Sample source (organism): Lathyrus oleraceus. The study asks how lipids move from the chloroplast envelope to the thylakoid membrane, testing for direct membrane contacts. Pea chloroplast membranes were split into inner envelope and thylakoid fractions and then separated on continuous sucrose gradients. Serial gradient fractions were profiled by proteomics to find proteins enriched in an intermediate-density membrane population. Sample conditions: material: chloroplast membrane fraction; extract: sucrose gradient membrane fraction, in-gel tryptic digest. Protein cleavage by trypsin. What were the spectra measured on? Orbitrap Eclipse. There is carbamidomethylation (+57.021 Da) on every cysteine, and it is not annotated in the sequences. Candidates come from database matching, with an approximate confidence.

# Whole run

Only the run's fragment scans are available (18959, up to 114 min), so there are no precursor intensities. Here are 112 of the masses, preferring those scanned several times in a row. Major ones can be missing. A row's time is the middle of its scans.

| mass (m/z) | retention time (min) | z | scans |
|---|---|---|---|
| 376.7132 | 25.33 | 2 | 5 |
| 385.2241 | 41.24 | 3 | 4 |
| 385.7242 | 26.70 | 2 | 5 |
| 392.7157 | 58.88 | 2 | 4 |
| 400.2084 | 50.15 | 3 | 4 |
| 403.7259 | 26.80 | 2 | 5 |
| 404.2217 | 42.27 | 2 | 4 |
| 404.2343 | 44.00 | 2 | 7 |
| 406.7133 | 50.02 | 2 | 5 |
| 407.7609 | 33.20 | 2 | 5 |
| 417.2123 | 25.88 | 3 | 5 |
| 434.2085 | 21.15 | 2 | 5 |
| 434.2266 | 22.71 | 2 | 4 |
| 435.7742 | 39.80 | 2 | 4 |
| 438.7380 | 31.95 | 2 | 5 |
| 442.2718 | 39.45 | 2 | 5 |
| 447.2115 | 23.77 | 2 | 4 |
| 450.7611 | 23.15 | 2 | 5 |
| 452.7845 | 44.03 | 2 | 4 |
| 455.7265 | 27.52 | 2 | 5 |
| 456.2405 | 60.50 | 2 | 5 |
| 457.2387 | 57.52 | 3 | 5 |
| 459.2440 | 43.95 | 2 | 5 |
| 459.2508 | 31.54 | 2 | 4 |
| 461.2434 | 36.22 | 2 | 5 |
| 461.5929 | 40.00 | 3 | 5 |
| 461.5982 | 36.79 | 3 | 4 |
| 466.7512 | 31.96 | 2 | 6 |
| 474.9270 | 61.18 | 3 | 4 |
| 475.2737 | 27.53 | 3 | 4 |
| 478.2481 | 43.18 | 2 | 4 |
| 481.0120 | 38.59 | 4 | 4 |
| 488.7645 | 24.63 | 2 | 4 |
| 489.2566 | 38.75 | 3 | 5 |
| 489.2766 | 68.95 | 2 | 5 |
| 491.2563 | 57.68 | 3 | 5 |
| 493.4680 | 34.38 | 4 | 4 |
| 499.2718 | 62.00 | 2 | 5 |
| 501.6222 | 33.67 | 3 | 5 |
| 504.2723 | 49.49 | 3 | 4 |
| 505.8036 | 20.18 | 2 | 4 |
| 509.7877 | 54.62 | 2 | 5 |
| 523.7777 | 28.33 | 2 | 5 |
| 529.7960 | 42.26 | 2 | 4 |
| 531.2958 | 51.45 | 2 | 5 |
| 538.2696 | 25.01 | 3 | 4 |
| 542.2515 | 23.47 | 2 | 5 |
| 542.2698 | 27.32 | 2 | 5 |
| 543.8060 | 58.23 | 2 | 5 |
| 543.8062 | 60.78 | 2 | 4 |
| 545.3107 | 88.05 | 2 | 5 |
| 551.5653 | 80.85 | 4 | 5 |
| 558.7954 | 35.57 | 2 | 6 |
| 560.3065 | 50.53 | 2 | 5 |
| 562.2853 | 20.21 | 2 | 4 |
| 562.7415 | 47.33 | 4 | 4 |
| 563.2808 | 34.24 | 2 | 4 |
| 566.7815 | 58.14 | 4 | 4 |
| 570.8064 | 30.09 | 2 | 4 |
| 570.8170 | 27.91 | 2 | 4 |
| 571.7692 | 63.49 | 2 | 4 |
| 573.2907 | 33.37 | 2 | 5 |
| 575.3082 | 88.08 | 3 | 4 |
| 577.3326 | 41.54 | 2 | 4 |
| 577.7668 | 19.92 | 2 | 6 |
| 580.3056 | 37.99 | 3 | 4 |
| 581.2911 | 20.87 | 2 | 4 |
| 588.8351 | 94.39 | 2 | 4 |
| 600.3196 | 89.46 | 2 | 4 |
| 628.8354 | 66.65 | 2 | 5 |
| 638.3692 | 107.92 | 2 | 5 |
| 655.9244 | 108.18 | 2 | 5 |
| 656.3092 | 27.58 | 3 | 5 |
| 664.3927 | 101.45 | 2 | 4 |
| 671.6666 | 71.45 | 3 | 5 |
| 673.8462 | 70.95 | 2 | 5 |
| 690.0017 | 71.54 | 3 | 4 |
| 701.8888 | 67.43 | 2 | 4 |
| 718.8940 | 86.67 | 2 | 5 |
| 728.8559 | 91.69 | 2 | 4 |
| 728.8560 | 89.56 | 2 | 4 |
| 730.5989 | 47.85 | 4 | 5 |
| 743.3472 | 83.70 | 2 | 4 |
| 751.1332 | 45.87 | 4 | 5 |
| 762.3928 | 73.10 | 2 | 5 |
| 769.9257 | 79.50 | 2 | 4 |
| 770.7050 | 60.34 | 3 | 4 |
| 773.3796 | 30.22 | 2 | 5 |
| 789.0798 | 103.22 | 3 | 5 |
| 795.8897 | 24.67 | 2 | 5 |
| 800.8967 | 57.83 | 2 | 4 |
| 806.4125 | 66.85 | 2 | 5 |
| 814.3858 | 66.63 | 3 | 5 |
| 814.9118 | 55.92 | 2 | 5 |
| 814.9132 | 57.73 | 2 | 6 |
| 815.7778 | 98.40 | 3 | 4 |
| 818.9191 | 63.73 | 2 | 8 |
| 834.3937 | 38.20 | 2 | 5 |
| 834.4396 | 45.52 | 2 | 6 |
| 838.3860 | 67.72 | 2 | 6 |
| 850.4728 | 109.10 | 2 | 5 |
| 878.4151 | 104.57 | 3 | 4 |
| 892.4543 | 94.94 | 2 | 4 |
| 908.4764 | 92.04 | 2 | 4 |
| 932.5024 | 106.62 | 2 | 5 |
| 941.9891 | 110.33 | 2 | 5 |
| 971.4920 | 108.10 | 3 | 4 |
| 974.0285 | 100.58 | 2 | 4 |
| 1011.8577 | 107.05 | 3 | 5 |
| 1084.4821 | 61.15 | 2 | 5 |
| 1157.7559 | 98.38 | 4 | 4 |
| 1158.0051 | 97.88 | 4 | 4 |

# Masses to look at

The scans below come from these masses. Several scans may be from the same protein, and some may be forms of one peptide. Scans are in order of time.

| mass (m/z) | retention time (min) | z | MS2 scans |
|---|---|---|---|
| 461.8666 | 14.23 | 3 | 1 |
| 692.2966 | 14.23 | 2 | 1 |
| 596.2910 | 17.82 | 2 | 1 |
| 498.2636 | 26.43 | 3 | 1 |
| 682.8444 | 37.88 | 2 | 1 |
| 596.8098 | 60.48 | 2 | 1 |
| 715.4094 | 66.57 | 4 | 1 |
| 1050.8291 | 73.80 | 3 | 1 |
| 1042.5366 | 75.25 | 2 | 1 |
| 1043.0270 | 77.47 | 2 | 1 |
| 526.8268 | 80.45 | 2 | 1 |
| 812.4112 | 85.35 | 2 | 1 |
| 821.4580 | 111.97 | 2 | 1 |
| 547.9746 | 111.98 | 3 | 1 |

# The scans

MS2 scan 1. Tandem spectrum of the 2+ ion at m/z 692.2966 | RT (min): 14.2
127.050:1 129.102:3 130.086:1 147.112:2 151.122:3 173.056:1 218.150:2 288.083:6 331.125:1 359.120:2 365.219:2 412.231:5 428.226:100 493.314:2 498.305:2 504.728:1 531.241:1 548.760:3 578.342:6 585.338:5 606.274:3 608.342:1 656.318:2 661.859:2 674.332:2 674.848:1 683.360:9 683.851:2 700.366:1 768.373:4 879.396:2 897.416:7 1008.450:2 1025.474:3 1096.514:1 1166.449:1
Ranking:
#1 GDDAQECDKFAK (almost certain, 99%)
Source protein: Cytochrome c oxidase subunit 6b-1 (KIW84_022221, A0A9D4YBY6)
Ions assigned:
129.102,y1-H2O
130.086,y1-NH3
147.112,y1
173.056,b2
218.150,y2
288.083,b3
331.125,a4
359.120,b4
365.219,y3
493.314,y4
504.728,y8-NH3++
548.760,y9++
606.274,y10++
608.342,y5
768.373,y6
897.416,y7
1008.450,y8-NH3
1025.474,y8
1096.514,y9
1166.449,b10

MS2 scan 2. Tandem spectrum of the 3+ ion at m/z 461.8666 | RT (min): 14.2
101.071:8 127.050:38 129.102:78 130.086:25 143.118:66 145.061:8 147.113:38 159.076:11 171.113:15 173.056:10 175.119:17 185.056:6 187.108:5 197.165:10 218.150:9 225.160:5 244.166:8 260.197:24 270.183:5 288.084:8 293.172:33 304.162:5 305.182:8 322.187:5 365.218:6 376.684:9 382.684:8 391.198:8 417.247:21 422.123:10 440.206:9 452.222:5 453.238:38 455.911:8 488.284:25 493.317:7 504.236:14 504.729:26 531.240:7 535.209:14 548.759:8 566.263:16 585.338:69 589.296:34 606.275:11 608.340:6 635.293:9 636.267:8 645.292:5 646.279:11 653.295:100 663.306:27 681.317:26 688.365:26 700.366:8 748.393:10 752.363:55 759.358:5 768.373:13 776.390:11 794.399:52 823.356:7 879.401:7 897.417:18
Same neutral mass as scan 1, in a different charge state and at about the same time. Recurring here: that scan's y2, y3, y4, y5, y6, y7, y9++ and y10++.
Ranking:
#1 GDDAQECDKFAK (almost certain, 99%)
Source protein: Cytochrome c oxidase subunit 6b-1 (KIW84_022221, A0A9D4YBY6)
Ions assigned:
101.071,immonium Q
129.102,y1-H2O
130.086,y1-NH3
145.061,a2
147.113,y1
173.056,b2
218.150,y2
288.084,b3
365.218,y3
440.206,y7-H2O++
493.317,y4
504.236,y8-H2O++
504.729,y8-NH3++
548.759,y9++
606.275,y10++
608.340,y5
768.373,y6
879.401,y7-H2O
897.417,y7
Another precursor seems to contribute: GLVSNM[Oxidation]TGK, charge 2, m/z 461.74; its peaks: b2 171.113, b3 270.183, y3 305.182, y4 452.222, y5 566.263, y6 653.295, y7 752.363

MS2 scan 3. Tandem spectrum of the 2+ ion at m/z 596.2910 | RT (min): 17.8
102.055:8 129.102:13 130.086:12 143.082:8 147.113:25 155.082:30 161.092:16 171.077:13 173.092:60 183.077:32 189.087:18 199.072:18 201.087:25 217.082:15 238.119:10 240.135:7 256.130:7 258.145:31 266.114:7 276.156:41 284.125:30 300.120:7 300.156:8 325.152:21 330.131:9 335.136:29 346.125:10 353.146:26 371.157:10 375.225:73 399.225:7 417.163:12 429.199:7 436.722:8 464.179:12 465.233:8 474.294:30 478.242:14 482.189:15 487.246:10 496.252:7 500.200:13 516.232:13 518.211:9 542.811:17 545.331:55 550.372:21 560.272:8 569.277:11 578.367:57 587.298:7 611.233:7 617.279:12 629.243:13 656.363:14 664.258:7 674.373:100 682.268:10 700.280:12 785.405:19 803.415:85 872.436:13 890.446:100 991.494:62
Ranking:
#1 EATSEEAVVEK (almost certain, 99%)
Source protein: Cytochrome c oxidase subunit 6b-1 (KIW84_022221, A0A9D4YBY6)
Ions assigned:
102.055,a1
129.102,y1-H2O
130.086,y1-NH3
147.113,y1
161.092,internal TS-CO
171.077,internal TS-H2O
173.092,a2
183.077,b2-H2O
189.087,internal TS
199.072,internal SE-H2O
201.087,b2
217.082,internal SE
258.145,y2-H2O
276.156,y2
284.125,b3-H2O
300.156,internal EAV
330.131,internal EEA
346.125,internal SEE
371.157,b4-H2O
375.225,y3
399.225,internal EAVV
417.163,internal SEEA
429.199,internal EEAV
436.722,y8-H2O++
474.294,y4
487.246,y9-H2O++
496.252,y9++
500.200,b5-H2O
518.211,b5
545.331,y5
629.243,b6-H2O
656.363,y6-H2O
674.373,y6
700.280,b7-H2O
785.405,y7-H2O
803.415,y7
872.436,y8-H2O
890.446,y8
991.494,y9

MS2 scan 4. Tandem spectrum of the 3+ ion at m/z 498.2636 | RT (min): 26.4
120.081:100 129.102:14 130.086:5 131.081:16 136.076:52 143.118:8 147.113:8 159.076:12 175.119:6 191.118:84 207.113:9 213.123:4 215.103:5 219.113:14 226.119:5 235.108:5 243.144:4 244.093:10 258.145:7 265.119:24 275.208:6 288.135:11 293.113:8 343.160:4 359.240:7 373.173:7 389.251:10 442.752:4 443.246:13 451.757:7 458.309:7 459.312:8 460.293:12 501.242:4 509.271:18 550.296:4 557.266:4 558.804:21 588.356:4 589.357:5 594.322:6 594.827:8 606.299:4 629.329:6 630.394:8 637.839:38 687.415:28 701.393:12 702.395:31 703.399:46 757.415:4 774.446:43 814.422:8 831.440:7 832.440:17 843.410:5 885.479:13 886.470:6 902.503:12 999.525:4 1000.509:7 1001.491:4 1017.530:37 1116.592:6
Ranking:
#1 AFSAVDQSGGLANKK (almost certain, 99%)
Source protein: Rhodanese domain-containing protein (KIW84_052980, A0A9D4WRC5)
Ions assigned:
120.081,immonium F
129.102,y1-H2O
130.086,y1-NH3
131.081,internal SA-CO
147.113,y1
159.076,internal SA
191.118,a2
207.113,internal FS-CO
215.103,internal VD
219.113,b2
235.108,internal FS
243.144,internal NK
244.093,internal DQ
258.145,internal SAV
275.208,y2
288.135,b3-H2O
343.160,internal VDQ
373.173,internal SAVD
389.251,y3
442.752,y9-H2O++
443.246,y9-NH3++
451.757,y9++
460.293,y4
509.271,y10++
550.296,y11-NH3++
558.804,y11++
594.322,y12++
594.827,y12++ isotope
629.329,y13-NH3++
630.394,y6
637.839,y13++
687.415,y7
757.415,y8-NH3
774.446,y8
885.479,y9-NH3
902.503,y9
999.525,y10-H2O
1000.509,y10-NH3
1017.530,y10
1116.592,y11

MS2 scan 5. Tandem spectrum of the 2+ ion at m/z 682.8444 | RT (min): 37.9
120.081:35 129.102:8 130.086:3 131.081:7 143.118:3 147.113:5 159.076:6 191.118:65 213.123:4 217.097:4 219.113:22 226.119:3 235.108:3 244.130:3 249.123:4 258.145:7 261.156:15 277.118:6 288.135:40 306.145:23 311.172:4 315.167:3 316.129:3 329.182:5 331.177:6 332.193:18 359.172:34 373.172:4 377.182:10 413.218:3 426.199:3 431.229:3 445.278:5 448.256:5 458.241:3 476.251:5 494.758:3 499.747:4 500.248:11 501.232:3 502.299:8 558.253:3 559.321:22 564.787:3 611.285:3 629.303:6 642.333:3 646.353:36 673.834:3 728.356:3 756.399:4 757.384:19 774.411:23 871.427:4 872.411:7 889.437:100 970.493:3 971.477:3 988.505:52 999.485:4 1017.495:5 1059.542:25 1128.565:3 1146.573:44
Relative to scan 4, the neutral mass is about 128.09 Da lighter. The peaks in common include scan 4's b2 and y1. Moved by the same mass: scan 4's y3 to 261.156 (y2 here), y4 to 332.193 (y3 here), y6 to 502.299 (y5 here), y7 to 559.321 (y6 here), y8 to 646.353 (y7 here).
Ranking:
#1 AFSAVDQSGGLANK (almost certain, 99%)
Source protein: Rhodanese domain-containing protein (KIW84_052980, A0A9D4WRC5)
Ions assigned:
120.081,immonium F
129.102,y1-H2O
130.086,y1-NH3
131.081,internal SA-CO
147.113,y1
159.076,internal SA
191.118,a2
217.097,internal FS-H2O
219.113,b2
235.108,internal FS
244.130,y2-NH3
258.145,internal SAV
261.156,y2
288.135,b3-H2O
306.145,b3
315.167,y3-NH3
332.193,y3
359.172,b4-H2O
373.172,internal SAVD
377.182,b4
445.278,y4
448.256,a5
458.241,b5-H2O
476.251,b5
494.758,y10++
502.299,y5
559.321,y6
564.787,y12-H2O++
646.353,y7
673.834,precursor-H2O++
756.399,y8-H2O
757.384,y8-NH3
774.411,y8
871.427,y9-H2O
872.411,y9-NH3
889.437,y9
970.493,y10-H2O
971.477,y10-NH3
988.505,y10
1059.542,y11
1128.565,y12-H2O
1146.573,y12

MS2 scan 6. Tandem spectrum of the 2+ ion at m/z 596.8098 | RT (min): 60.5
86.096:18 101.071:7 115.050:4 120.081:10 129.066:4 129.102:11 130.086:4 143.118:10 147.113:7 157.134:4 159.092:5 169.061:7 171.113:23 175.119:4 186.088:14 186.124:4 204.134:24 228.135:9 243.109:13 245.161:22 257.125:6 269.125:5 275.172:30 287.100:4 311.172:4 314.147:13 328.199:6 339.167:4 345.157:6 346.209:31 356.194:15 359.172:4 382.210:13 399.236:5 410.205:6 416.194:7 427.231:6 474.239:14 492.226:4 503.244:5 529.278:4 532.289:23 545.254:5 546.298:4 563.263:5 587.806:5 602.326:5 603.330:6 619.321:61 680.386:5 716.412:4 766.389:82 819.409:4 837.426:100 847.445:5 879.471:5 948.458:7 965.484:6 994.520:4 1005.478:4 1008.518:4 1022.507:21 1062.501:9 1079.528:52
Ranking:
#1 LGGQAFSWAAGK (almost certain, 99%)
Source protein: Rhodanese domain-containing protein (KIW84_052980, A0A9D4WRC5)
Ions assigned:
86.096,immonium L/I
101.071,immonium Q
115.050,internal GG
120.081,immonium F
129.066,internal AG
129.102,y1-H2O
130.086,y1-NH3
143.118,a2
147.113,y1
159.092,immonium W
171.113,b2
186.088,internal GQ
186.124,y2-H2O
204.134,y2
228.135,b3
243.109,internal GGQ
257.125,internal GQA
275.172,y3
314.147,internal GGQA
328.199,y4-H2O
339.167,b4-NH3
345.157,internal SWA
346.209,y4
356.194,b4
399.236,a5
410.205,b5-NH3
416.194,internal SWAA
427.231,b5
474.239,y9-H2O++
492.226,internal AFSW
503.244,y10-NH3++
532.289,y5
587.806,precursor-H2O++
619.321,y6
766.389,y7
819.409,y8-H2O
837.426,y8
948.458,y9-NH3
965.484,y9
1005.478,y10-NH3
1022.507,y10
1062.501,y11-NH3
1079.528,y11

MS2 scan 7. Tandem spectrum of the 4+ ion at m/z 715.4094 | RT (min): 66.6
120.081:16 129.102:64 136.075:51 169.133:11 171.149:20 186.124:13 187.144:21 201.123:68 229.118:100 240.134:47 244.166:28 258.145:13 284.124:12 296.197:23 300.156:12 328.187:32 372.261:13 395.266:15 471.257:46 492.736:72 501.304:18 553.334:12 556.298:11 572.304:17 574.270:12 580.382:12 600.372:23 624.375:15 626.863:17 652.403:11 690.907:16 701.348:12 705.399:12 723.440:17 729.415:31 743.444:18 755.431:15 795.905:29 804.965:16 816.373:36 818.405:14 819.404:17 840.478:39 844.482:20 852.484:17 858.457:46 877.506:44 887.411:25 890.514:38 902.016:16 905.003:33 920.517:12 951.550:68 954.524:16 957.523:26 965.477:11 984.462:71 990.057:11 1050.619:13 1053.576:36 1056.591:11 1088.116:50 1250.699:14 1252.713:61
Ranking:
#1 VEVVEKPVAVEAVEKPVVVEEVEKPK (almost certain, 99%)
Source protein: Cytochrome c oxidase subunit 6b-1 (KIW84_022221, A0A9D4YBY6)
Ions assigned:
129.102,y1-H2O
201.123,a2
229.118,b2
240.134,internal EK-H2O
244.166,y2
258.145,internal EK
296.197,internal PVV
300.156,internal AVE
328.187,b3
372.261,y3
395.266,internal PVVV
501.304,y4
556.298,b5
600.372,y5
626.863,y11++
690.907,y12++
729.415,y6
755.431,y13++
804.965,y14++
840.478,y15++
844.482,y23+++
852.484,b16++
858.457,y7
877.506,y24+++
902.016,b17++
905.003,y16++
920.517,y25+++
951.550,b9
957.523,y8
990.057,y18++
1050.619,b10
1056.591,y9
1088.116,y20++
1250.699,b12
1252.713,y11

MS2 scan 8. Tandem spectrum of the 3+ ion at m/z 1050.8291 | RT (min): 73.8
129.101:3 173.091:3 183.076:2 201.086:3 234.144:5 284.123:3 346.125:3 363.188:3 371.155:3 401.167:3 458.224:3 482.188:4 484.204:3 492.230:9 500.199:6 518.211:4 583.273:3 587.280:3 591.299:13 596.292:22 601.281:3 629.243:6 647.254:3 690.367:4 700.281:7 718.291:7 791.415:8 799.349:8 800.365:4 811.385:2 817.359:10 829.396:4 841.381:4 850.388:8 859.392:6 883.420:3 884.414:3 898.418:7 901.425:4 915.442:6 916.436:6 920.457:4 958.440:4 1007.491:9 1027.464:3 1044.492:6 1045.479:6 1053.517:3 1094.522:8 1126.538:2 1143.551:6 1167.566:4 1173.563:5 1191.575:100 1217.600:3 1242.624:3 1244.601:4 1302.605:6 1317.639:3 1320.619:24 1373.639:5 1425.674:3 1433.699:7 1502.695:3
Ranking:
#1 EATSEEAVVEKAEENTLEPSSETVVEESK (almost certain, 99%)
Source protein: Cytochrome c oxidase subunit 6b-1 (KIW84_022221, A0A9D4YBY6)
Ions assigned:
129.101,y1-H2O
173.091,a2
183.076,b2-H2O
201.086,b2
234.144,y2
284.123,b3-H2O
346.125,internal SEE
363.188,y3
371.155,b4-H2O
401.167,internal EPSS
458.224,internal EKAE
492.230,y4
500.199,b5-H2O
518.211,b5
587.280,b11++
591.299,y5
596.292,y11++
601.281,internal PSSETV
629.243,b6-H2O
647.254,b6
690.367,y6
700.281,b7-H2O
718.291,b7
791.415,y7
799.349,b8-H2O
817.359,b8
850.388,b16-H2O++
859.392,b16++
898.418,b9-H2O
920.457,y8
1007.491,y9
1027.464,b10-H2O
1045.479,b10
1053.517,y19++
1094.522,y10
1167.566,y21++
1173.563,b11
1191.575,y11
1244.601,b12
1302.605,y12-H2O
1320.619,y12
1373.639,b13
1433.699,y13
1502.695,b14

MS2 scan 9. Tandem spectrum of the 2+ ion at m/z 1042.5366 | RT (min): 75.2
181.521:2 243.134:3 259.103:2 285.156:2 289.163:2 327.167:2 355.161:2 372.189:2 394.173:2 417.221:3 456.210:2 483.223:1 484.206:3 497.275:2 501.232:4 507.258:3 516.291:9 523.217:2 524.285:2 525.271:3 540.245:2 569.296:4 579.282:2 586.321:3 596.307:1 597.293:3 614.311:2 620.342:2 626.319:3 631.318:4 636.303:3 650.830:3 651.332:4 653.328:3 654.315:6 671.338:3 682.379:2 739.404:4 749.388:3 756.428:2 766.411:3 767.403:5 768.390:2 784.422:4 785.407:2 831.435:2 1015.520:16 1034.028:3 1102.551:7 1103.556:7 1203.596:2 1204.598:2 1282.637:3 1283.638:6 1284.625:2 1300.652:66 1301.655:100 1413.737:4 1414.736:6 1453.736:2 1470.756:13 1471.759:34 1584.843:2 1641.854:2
Ranking:
#1 LESNGIGLPTSPSSLDVQNR (almost certain, 99%)
Source protein: Rhodanese domain-containing protein (KIW84_052980, A0A9D4WRC5)
Ions assigned:
243.134,b2
259.103,internal SNG
285.156,internal NGI
289.163,y2
372.189,internal SNGI
417.221,y3
483.223,b5-H2O
484.206,b5-NH3
501.232,b5
516.291,y4
586.321,a6
596.307,b6-H2O
597.293,b6-NH3
614.311,b6
631.318,y5
650.830,y12++
651.332,y12++ isotope
653.328,b7-H2O
654.315,b7-NH3
671.338,b7
756.428,a8
766.411,b8-H2O
767.403,b8-NH3
784.422,b8
831.435,y7
1015.520,y9
1034.028,precursor-NH3++
1102.551,y10
1103.556,y10 isotope
1203.596,y11
1204.598,y11 isotope
1282.637,y12-H2O
1300.652,y12
1301.655,y12 isotope
1413.737,y13
1470.756,y14

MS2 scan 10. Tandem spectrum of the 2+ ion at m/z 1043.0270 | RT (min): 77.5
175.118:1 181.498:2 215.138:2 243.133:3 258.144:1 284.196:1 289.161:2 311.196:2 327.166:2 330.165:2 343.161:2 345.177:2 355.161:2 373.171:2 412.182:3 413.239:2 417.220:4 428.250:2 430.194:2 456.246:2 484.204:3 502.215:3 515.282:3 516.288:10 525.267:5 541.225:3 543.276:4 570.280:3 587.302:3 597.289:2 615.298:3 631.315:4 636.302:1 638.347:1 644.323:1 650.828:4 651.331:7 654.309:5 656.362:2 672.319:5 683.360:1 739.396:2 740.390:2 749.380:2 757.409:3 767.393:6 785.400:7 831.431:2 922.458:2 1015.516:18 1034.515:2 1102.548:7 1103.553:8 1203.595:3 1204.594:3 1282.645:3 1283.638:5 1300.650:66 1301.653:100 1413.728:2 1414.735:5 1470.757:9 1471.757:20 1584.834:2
Against scan 9, this peptide measures about 0.98 Da heavier. Shared peaks include scan 9's y7, y9, y10, y11, y12, y12++, y13 and y14. Moved by the same mass: scan 9's b5 to 502.215, b6 to 615.298, b7 to 672.319, b8 to 785.400.
Ranking:
#1 LESN[Deamidated]GIGLPTSPSSLDVQNR (almost certain, 98%)
Source protein: Rhodanese domain-containing protein (KIW84_052980, A0A9D4WRC5)
Ions assigned:
175.118,y1
215.138,a2
243.133,b2
284.196,internal IGL
289.161,y2
330.165,b3
343.161,internal DVQ
373.171,internal SN[Deamidated]GI
417.220,y3
456.246,internal LDVQ
484.204,b5-H2O
502.215,b5
516.288,y4
587.302,a6
597.289,b6-H2O
615.298,b6
631.315,y5
644.323,a7
650.828,y12++
654.309,b7-H2O
672.319,b7
757.409,a8
767.393,b8-H2O
785.400,b8
831.431,y7
1015.516,y9
1034.515,precursor-NH3++
1102.548,y10
1103.553,y10 isotope
1203.595,y11
1204.594,y11 isotope
1282.645,y12-H2O
1300.650,y12
1301.653,y12 isotope
1413.728,y13
1470.757,y14

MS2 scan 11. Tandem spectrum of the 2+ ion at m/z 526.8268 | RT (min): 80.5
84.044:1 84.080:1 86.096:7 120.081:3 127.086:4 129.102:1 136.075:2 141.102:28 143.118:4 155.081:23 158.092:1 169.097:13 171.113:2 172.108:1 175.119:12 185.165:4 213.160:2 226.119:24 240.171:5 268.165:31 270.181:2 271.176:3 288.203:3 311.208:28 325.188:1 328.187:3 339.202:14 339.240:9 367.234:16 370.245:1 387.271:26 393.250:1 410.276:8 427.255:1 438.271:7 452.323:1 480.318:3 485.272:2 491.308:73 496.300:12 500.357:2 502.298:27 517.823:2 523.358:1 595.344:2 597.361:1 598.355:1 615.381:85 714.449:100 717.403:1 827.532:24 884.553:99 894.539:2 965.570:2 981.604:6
Ranking:
#1 APGLVIDVLR (almost certain, 99%)
Source protein: Rhodanese domain-containing protein (KIW84_052980, A0A9D4WRC5)
Ions assigned:
86.096,immonium L/I
127.086,internal PG-CO
141.102,a2
143.118,internal GL-CO
155.081,internal PG
158.092,y1-NH3
169.097,b2
171.113,internal GL
175.119,y1
185.165,internal LV-CO
213.160,internal LV
226.119,b3
268.165,internal PGL
270.181,internal GLV
271.176,y2-NH3
288.203,y2
311.208,a4
328.187,internal VID
339.202,b4
367.234,internal PGLV
370.245,y3-NH3
387.271,y3
410.276,a5
427.255,internal VIDV
438.271,b5
480.318,internal PGLVI
485.272,y4-NH3
491.308,y9++
502.298,y4
517.823,precursor-H2O++
595.344,internal PGLVID
598.355,y5-NH3
615.381,y5
714.449,y6
827.532,y7
884.553,y8
981.604,y9

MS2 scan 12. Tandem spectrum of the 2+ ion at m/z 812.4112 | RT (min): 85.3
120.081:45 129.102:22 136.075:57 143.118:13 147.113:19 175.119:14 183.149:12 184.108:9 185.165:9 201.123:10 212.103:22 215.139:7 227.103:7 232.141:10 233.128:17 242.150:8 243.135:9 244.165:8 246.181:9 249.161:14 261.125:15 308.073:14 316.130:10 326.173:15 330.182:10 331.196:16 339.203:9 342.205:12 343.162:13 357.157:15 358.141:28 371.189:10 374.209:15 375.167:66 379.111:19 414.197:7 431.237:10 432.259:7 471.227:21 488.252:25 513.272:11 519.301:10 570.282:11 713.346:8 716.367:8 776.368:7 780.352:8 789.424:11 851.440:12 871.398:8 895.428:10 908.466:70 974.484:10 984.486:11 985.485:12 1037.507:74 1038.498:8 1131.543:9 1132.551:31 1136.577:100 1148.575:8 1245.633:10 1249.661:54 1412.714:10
Ranking:
#1 NPYLVEGGFQSWVK (almost certain, 99%)
Source protein: Rhodanese domain-containing protein (KIW84_052980, A0A9D4WRC5)
Ions assigned:
120.081,immonium F
129.102,y1-H2O
136.075,immonium Y
147.113,y1
184.108,a2
212.103,b2
233.128,internal PY-CO
246.181,y2
261.125,internal PY
342.205,internal LVE
343.162,internal VEGG
357.157,b3-H2O
358.141,b3-NH3
374.209,internal PYL
375.167,b3
432.259,y3
471.227,b4-NH3
488.252,b4
519.301,y4
716.367,b6
851.440,y7
908.466,y8
1037.507,y9
1136.577,y10
1249.661,y11
1412.714,y12

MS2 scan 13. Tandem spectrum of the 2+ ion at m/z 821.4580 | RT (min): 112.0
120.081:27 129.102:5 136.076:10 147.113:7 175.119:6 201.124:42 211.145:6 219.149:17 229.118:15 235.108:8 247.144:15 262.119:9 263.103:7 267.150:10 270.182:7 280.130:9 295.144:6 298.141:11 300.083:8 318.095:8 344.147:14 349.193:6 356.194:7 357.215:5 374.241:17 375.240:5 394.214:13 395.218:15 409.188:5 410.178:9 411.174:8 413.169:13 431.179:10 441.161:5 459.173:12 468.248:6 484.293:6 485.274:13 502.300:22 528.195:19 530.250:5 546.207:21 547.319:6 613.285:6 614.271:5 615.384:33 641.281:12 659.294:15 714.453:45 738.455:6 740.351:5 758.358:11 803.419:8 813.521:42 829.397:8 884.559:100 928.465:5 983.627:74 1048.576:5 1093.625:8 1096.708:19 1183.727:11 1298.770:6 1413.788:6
Ranking:
#1 DLDDSLVAVVIQNLK (almost certain, 99%)
Source protein: Rhodanese domain-containing protein (KIW84_052980, A0A9D4WRC5)
Ions assigned:
129.102,y1-H2O
147.113,y1
201.124,a2
229.118,b2
270.182,internal VAV
300.083,internal DDS-H2O
318.095,internal DDS
344.147,b3
356.194,internal IQN
357.215,y3-NH3
374.241,y3
431.179,a4
441.161,b4-H2O
459.173,b4
484.293,y4-H2O
485.274,y4-NH3
502.300,y4
528.195,b5-H2O
546.207,b5
615.384,y5
641.281,b6-H2O
659.294,b6
714.453,y6
740.351,b7-H2O
758.358,b7
813.521,y7
829.397,b8
884.559,y8
928.465,b9
983.627,y9
1096.708,y10
1298.770,y12
1413.788,y13

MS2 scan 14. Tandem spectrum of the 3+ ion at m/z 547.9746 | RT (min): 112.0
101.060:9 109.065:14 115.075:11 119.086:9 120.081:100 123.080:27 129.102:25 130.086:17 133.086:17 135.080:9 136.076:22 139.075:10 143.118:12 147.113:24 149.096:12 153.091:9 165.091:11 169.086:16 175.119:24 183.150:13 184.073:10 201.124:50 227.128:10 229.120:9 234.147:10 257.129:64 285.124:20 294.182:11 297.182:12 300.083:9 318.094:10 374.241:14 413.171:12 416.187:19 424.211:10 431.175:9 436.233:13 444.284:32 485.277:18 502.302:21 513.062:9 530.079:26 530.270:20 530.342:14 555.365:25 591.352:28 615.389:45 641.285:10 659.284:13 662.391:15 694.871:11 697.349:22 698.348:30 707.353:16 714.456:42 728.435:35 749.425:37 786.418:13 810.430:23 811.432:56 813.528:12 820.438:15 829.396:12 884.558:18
The same neutral mass as scan 13, at another charge and at about the same time. The peaks in common include that scan's b8, y1, y3, y4, y5, y6, y7 and y8.
Ranking:
#1 DLDDSLVAVVIQNLK (almost certain, 99%)
Source protein: Rhodanese domain-containing protein (KIW84_052980, A0A9D4WRC5)
Ions assigned:
129.102,y1-H2O
130.086,y1-NH3
147.113,y1
201.124,a2
229.120,b2
300.083,internal DDS-H2O
318.094,internal DDS
374.241,y3
485.277,y4-NH3
502.302,y4
615.389,y5
641.285,b6-H2O
659.284,b6
714.456,y6
813.528,y7
829.396,b8
884.558,y8

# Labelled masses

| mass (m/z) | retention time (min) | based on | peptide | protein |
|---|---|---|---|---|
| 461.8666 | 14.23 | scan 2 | GDDAQECDKFAK | Cytochrome c oxidase subunit 6b-1 (A0A9D4YBY6) |
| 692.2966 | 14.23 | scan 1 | GDDAQECDKFAK | Cytochrome c oxidase subunit 6b-1 (A0A9D4YBY6) |
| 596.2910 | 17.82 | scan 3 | EATSEEAVVEK | Cytochrome c oxidase subunit 6b-1 (A0A9D4YBY6) |
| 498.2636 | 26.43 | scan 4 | AFSAVDQSGGLANKK | Rhodanese domain-containing protein (A0A9D4WRC5) |
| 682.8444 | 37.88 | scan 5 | AFSAVDQSGGLANK | Rhodanese domain-containing protein (A0A9D4WRC5) |
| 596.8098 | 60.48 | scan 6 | LGGQAFSWAAGK | Rhodanese domain-containing protein (A0A9D4WRC5) |
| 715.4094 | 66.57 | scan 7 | VEVVEKPVAVEAVEKPVVVEEVEKPK | Cytochrome c oxidase subunit 6b-1 (A0A9D4YBY6) |
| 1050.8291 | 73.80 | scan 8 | EATSEEAVVEKAEENTLEPSSETVVEESK | Cytochrome c oxidase subunit 6b-1 (A0A9D4YBY6) |
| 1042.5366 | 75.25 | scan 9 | LESNGIGLPTSPSSLDVQNR | Rhodanese domain-containing protein (A0A9D4WRC5) |
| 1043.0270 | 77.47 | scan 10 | LESN[Deamidated]GIGLPTSPSSLDVQNR | Rhodanese domain-containing protein (A0A9D4WRC5) |
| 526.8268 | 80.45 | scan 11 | APGLVIDVLR | Rhodanese domain-containing protein (A0A9D4WRC5) |
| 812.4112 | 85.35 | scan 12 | NPYLVEGGFQSWVK | Rhodanese domain-containing protein (A0A9D4WRC5) |
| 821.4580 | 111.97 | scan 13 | DLDDSLVAVVIQNLK | Rhodanese domain-containing protein (A0A9D4WRC5) |
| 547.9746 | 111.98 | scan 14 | DLDDSLVAVVIQNLK | Rhodanese domain-containing protein (A0A9D4WRC5) |

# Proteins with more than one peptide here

- Scans 1, 2, 3, 7 and 8: 4 peptides of Cytochrome c oxidase subunit 6b-1 (KIW84_022221, A0A9D4YBY6). These scans cover residues 24-78 and 151-162 of its 189 residues.
- Scans 4, 5, 6, 9, 10, 11, 12, 13 and 14: 7 peptides of Rhodanese domain-containing protein (KIW84_052980, A0A9D4WRC5). These scans cover residues 195-209, 224-233, 401-415, 447-460 and 554-585 of its 618 residues.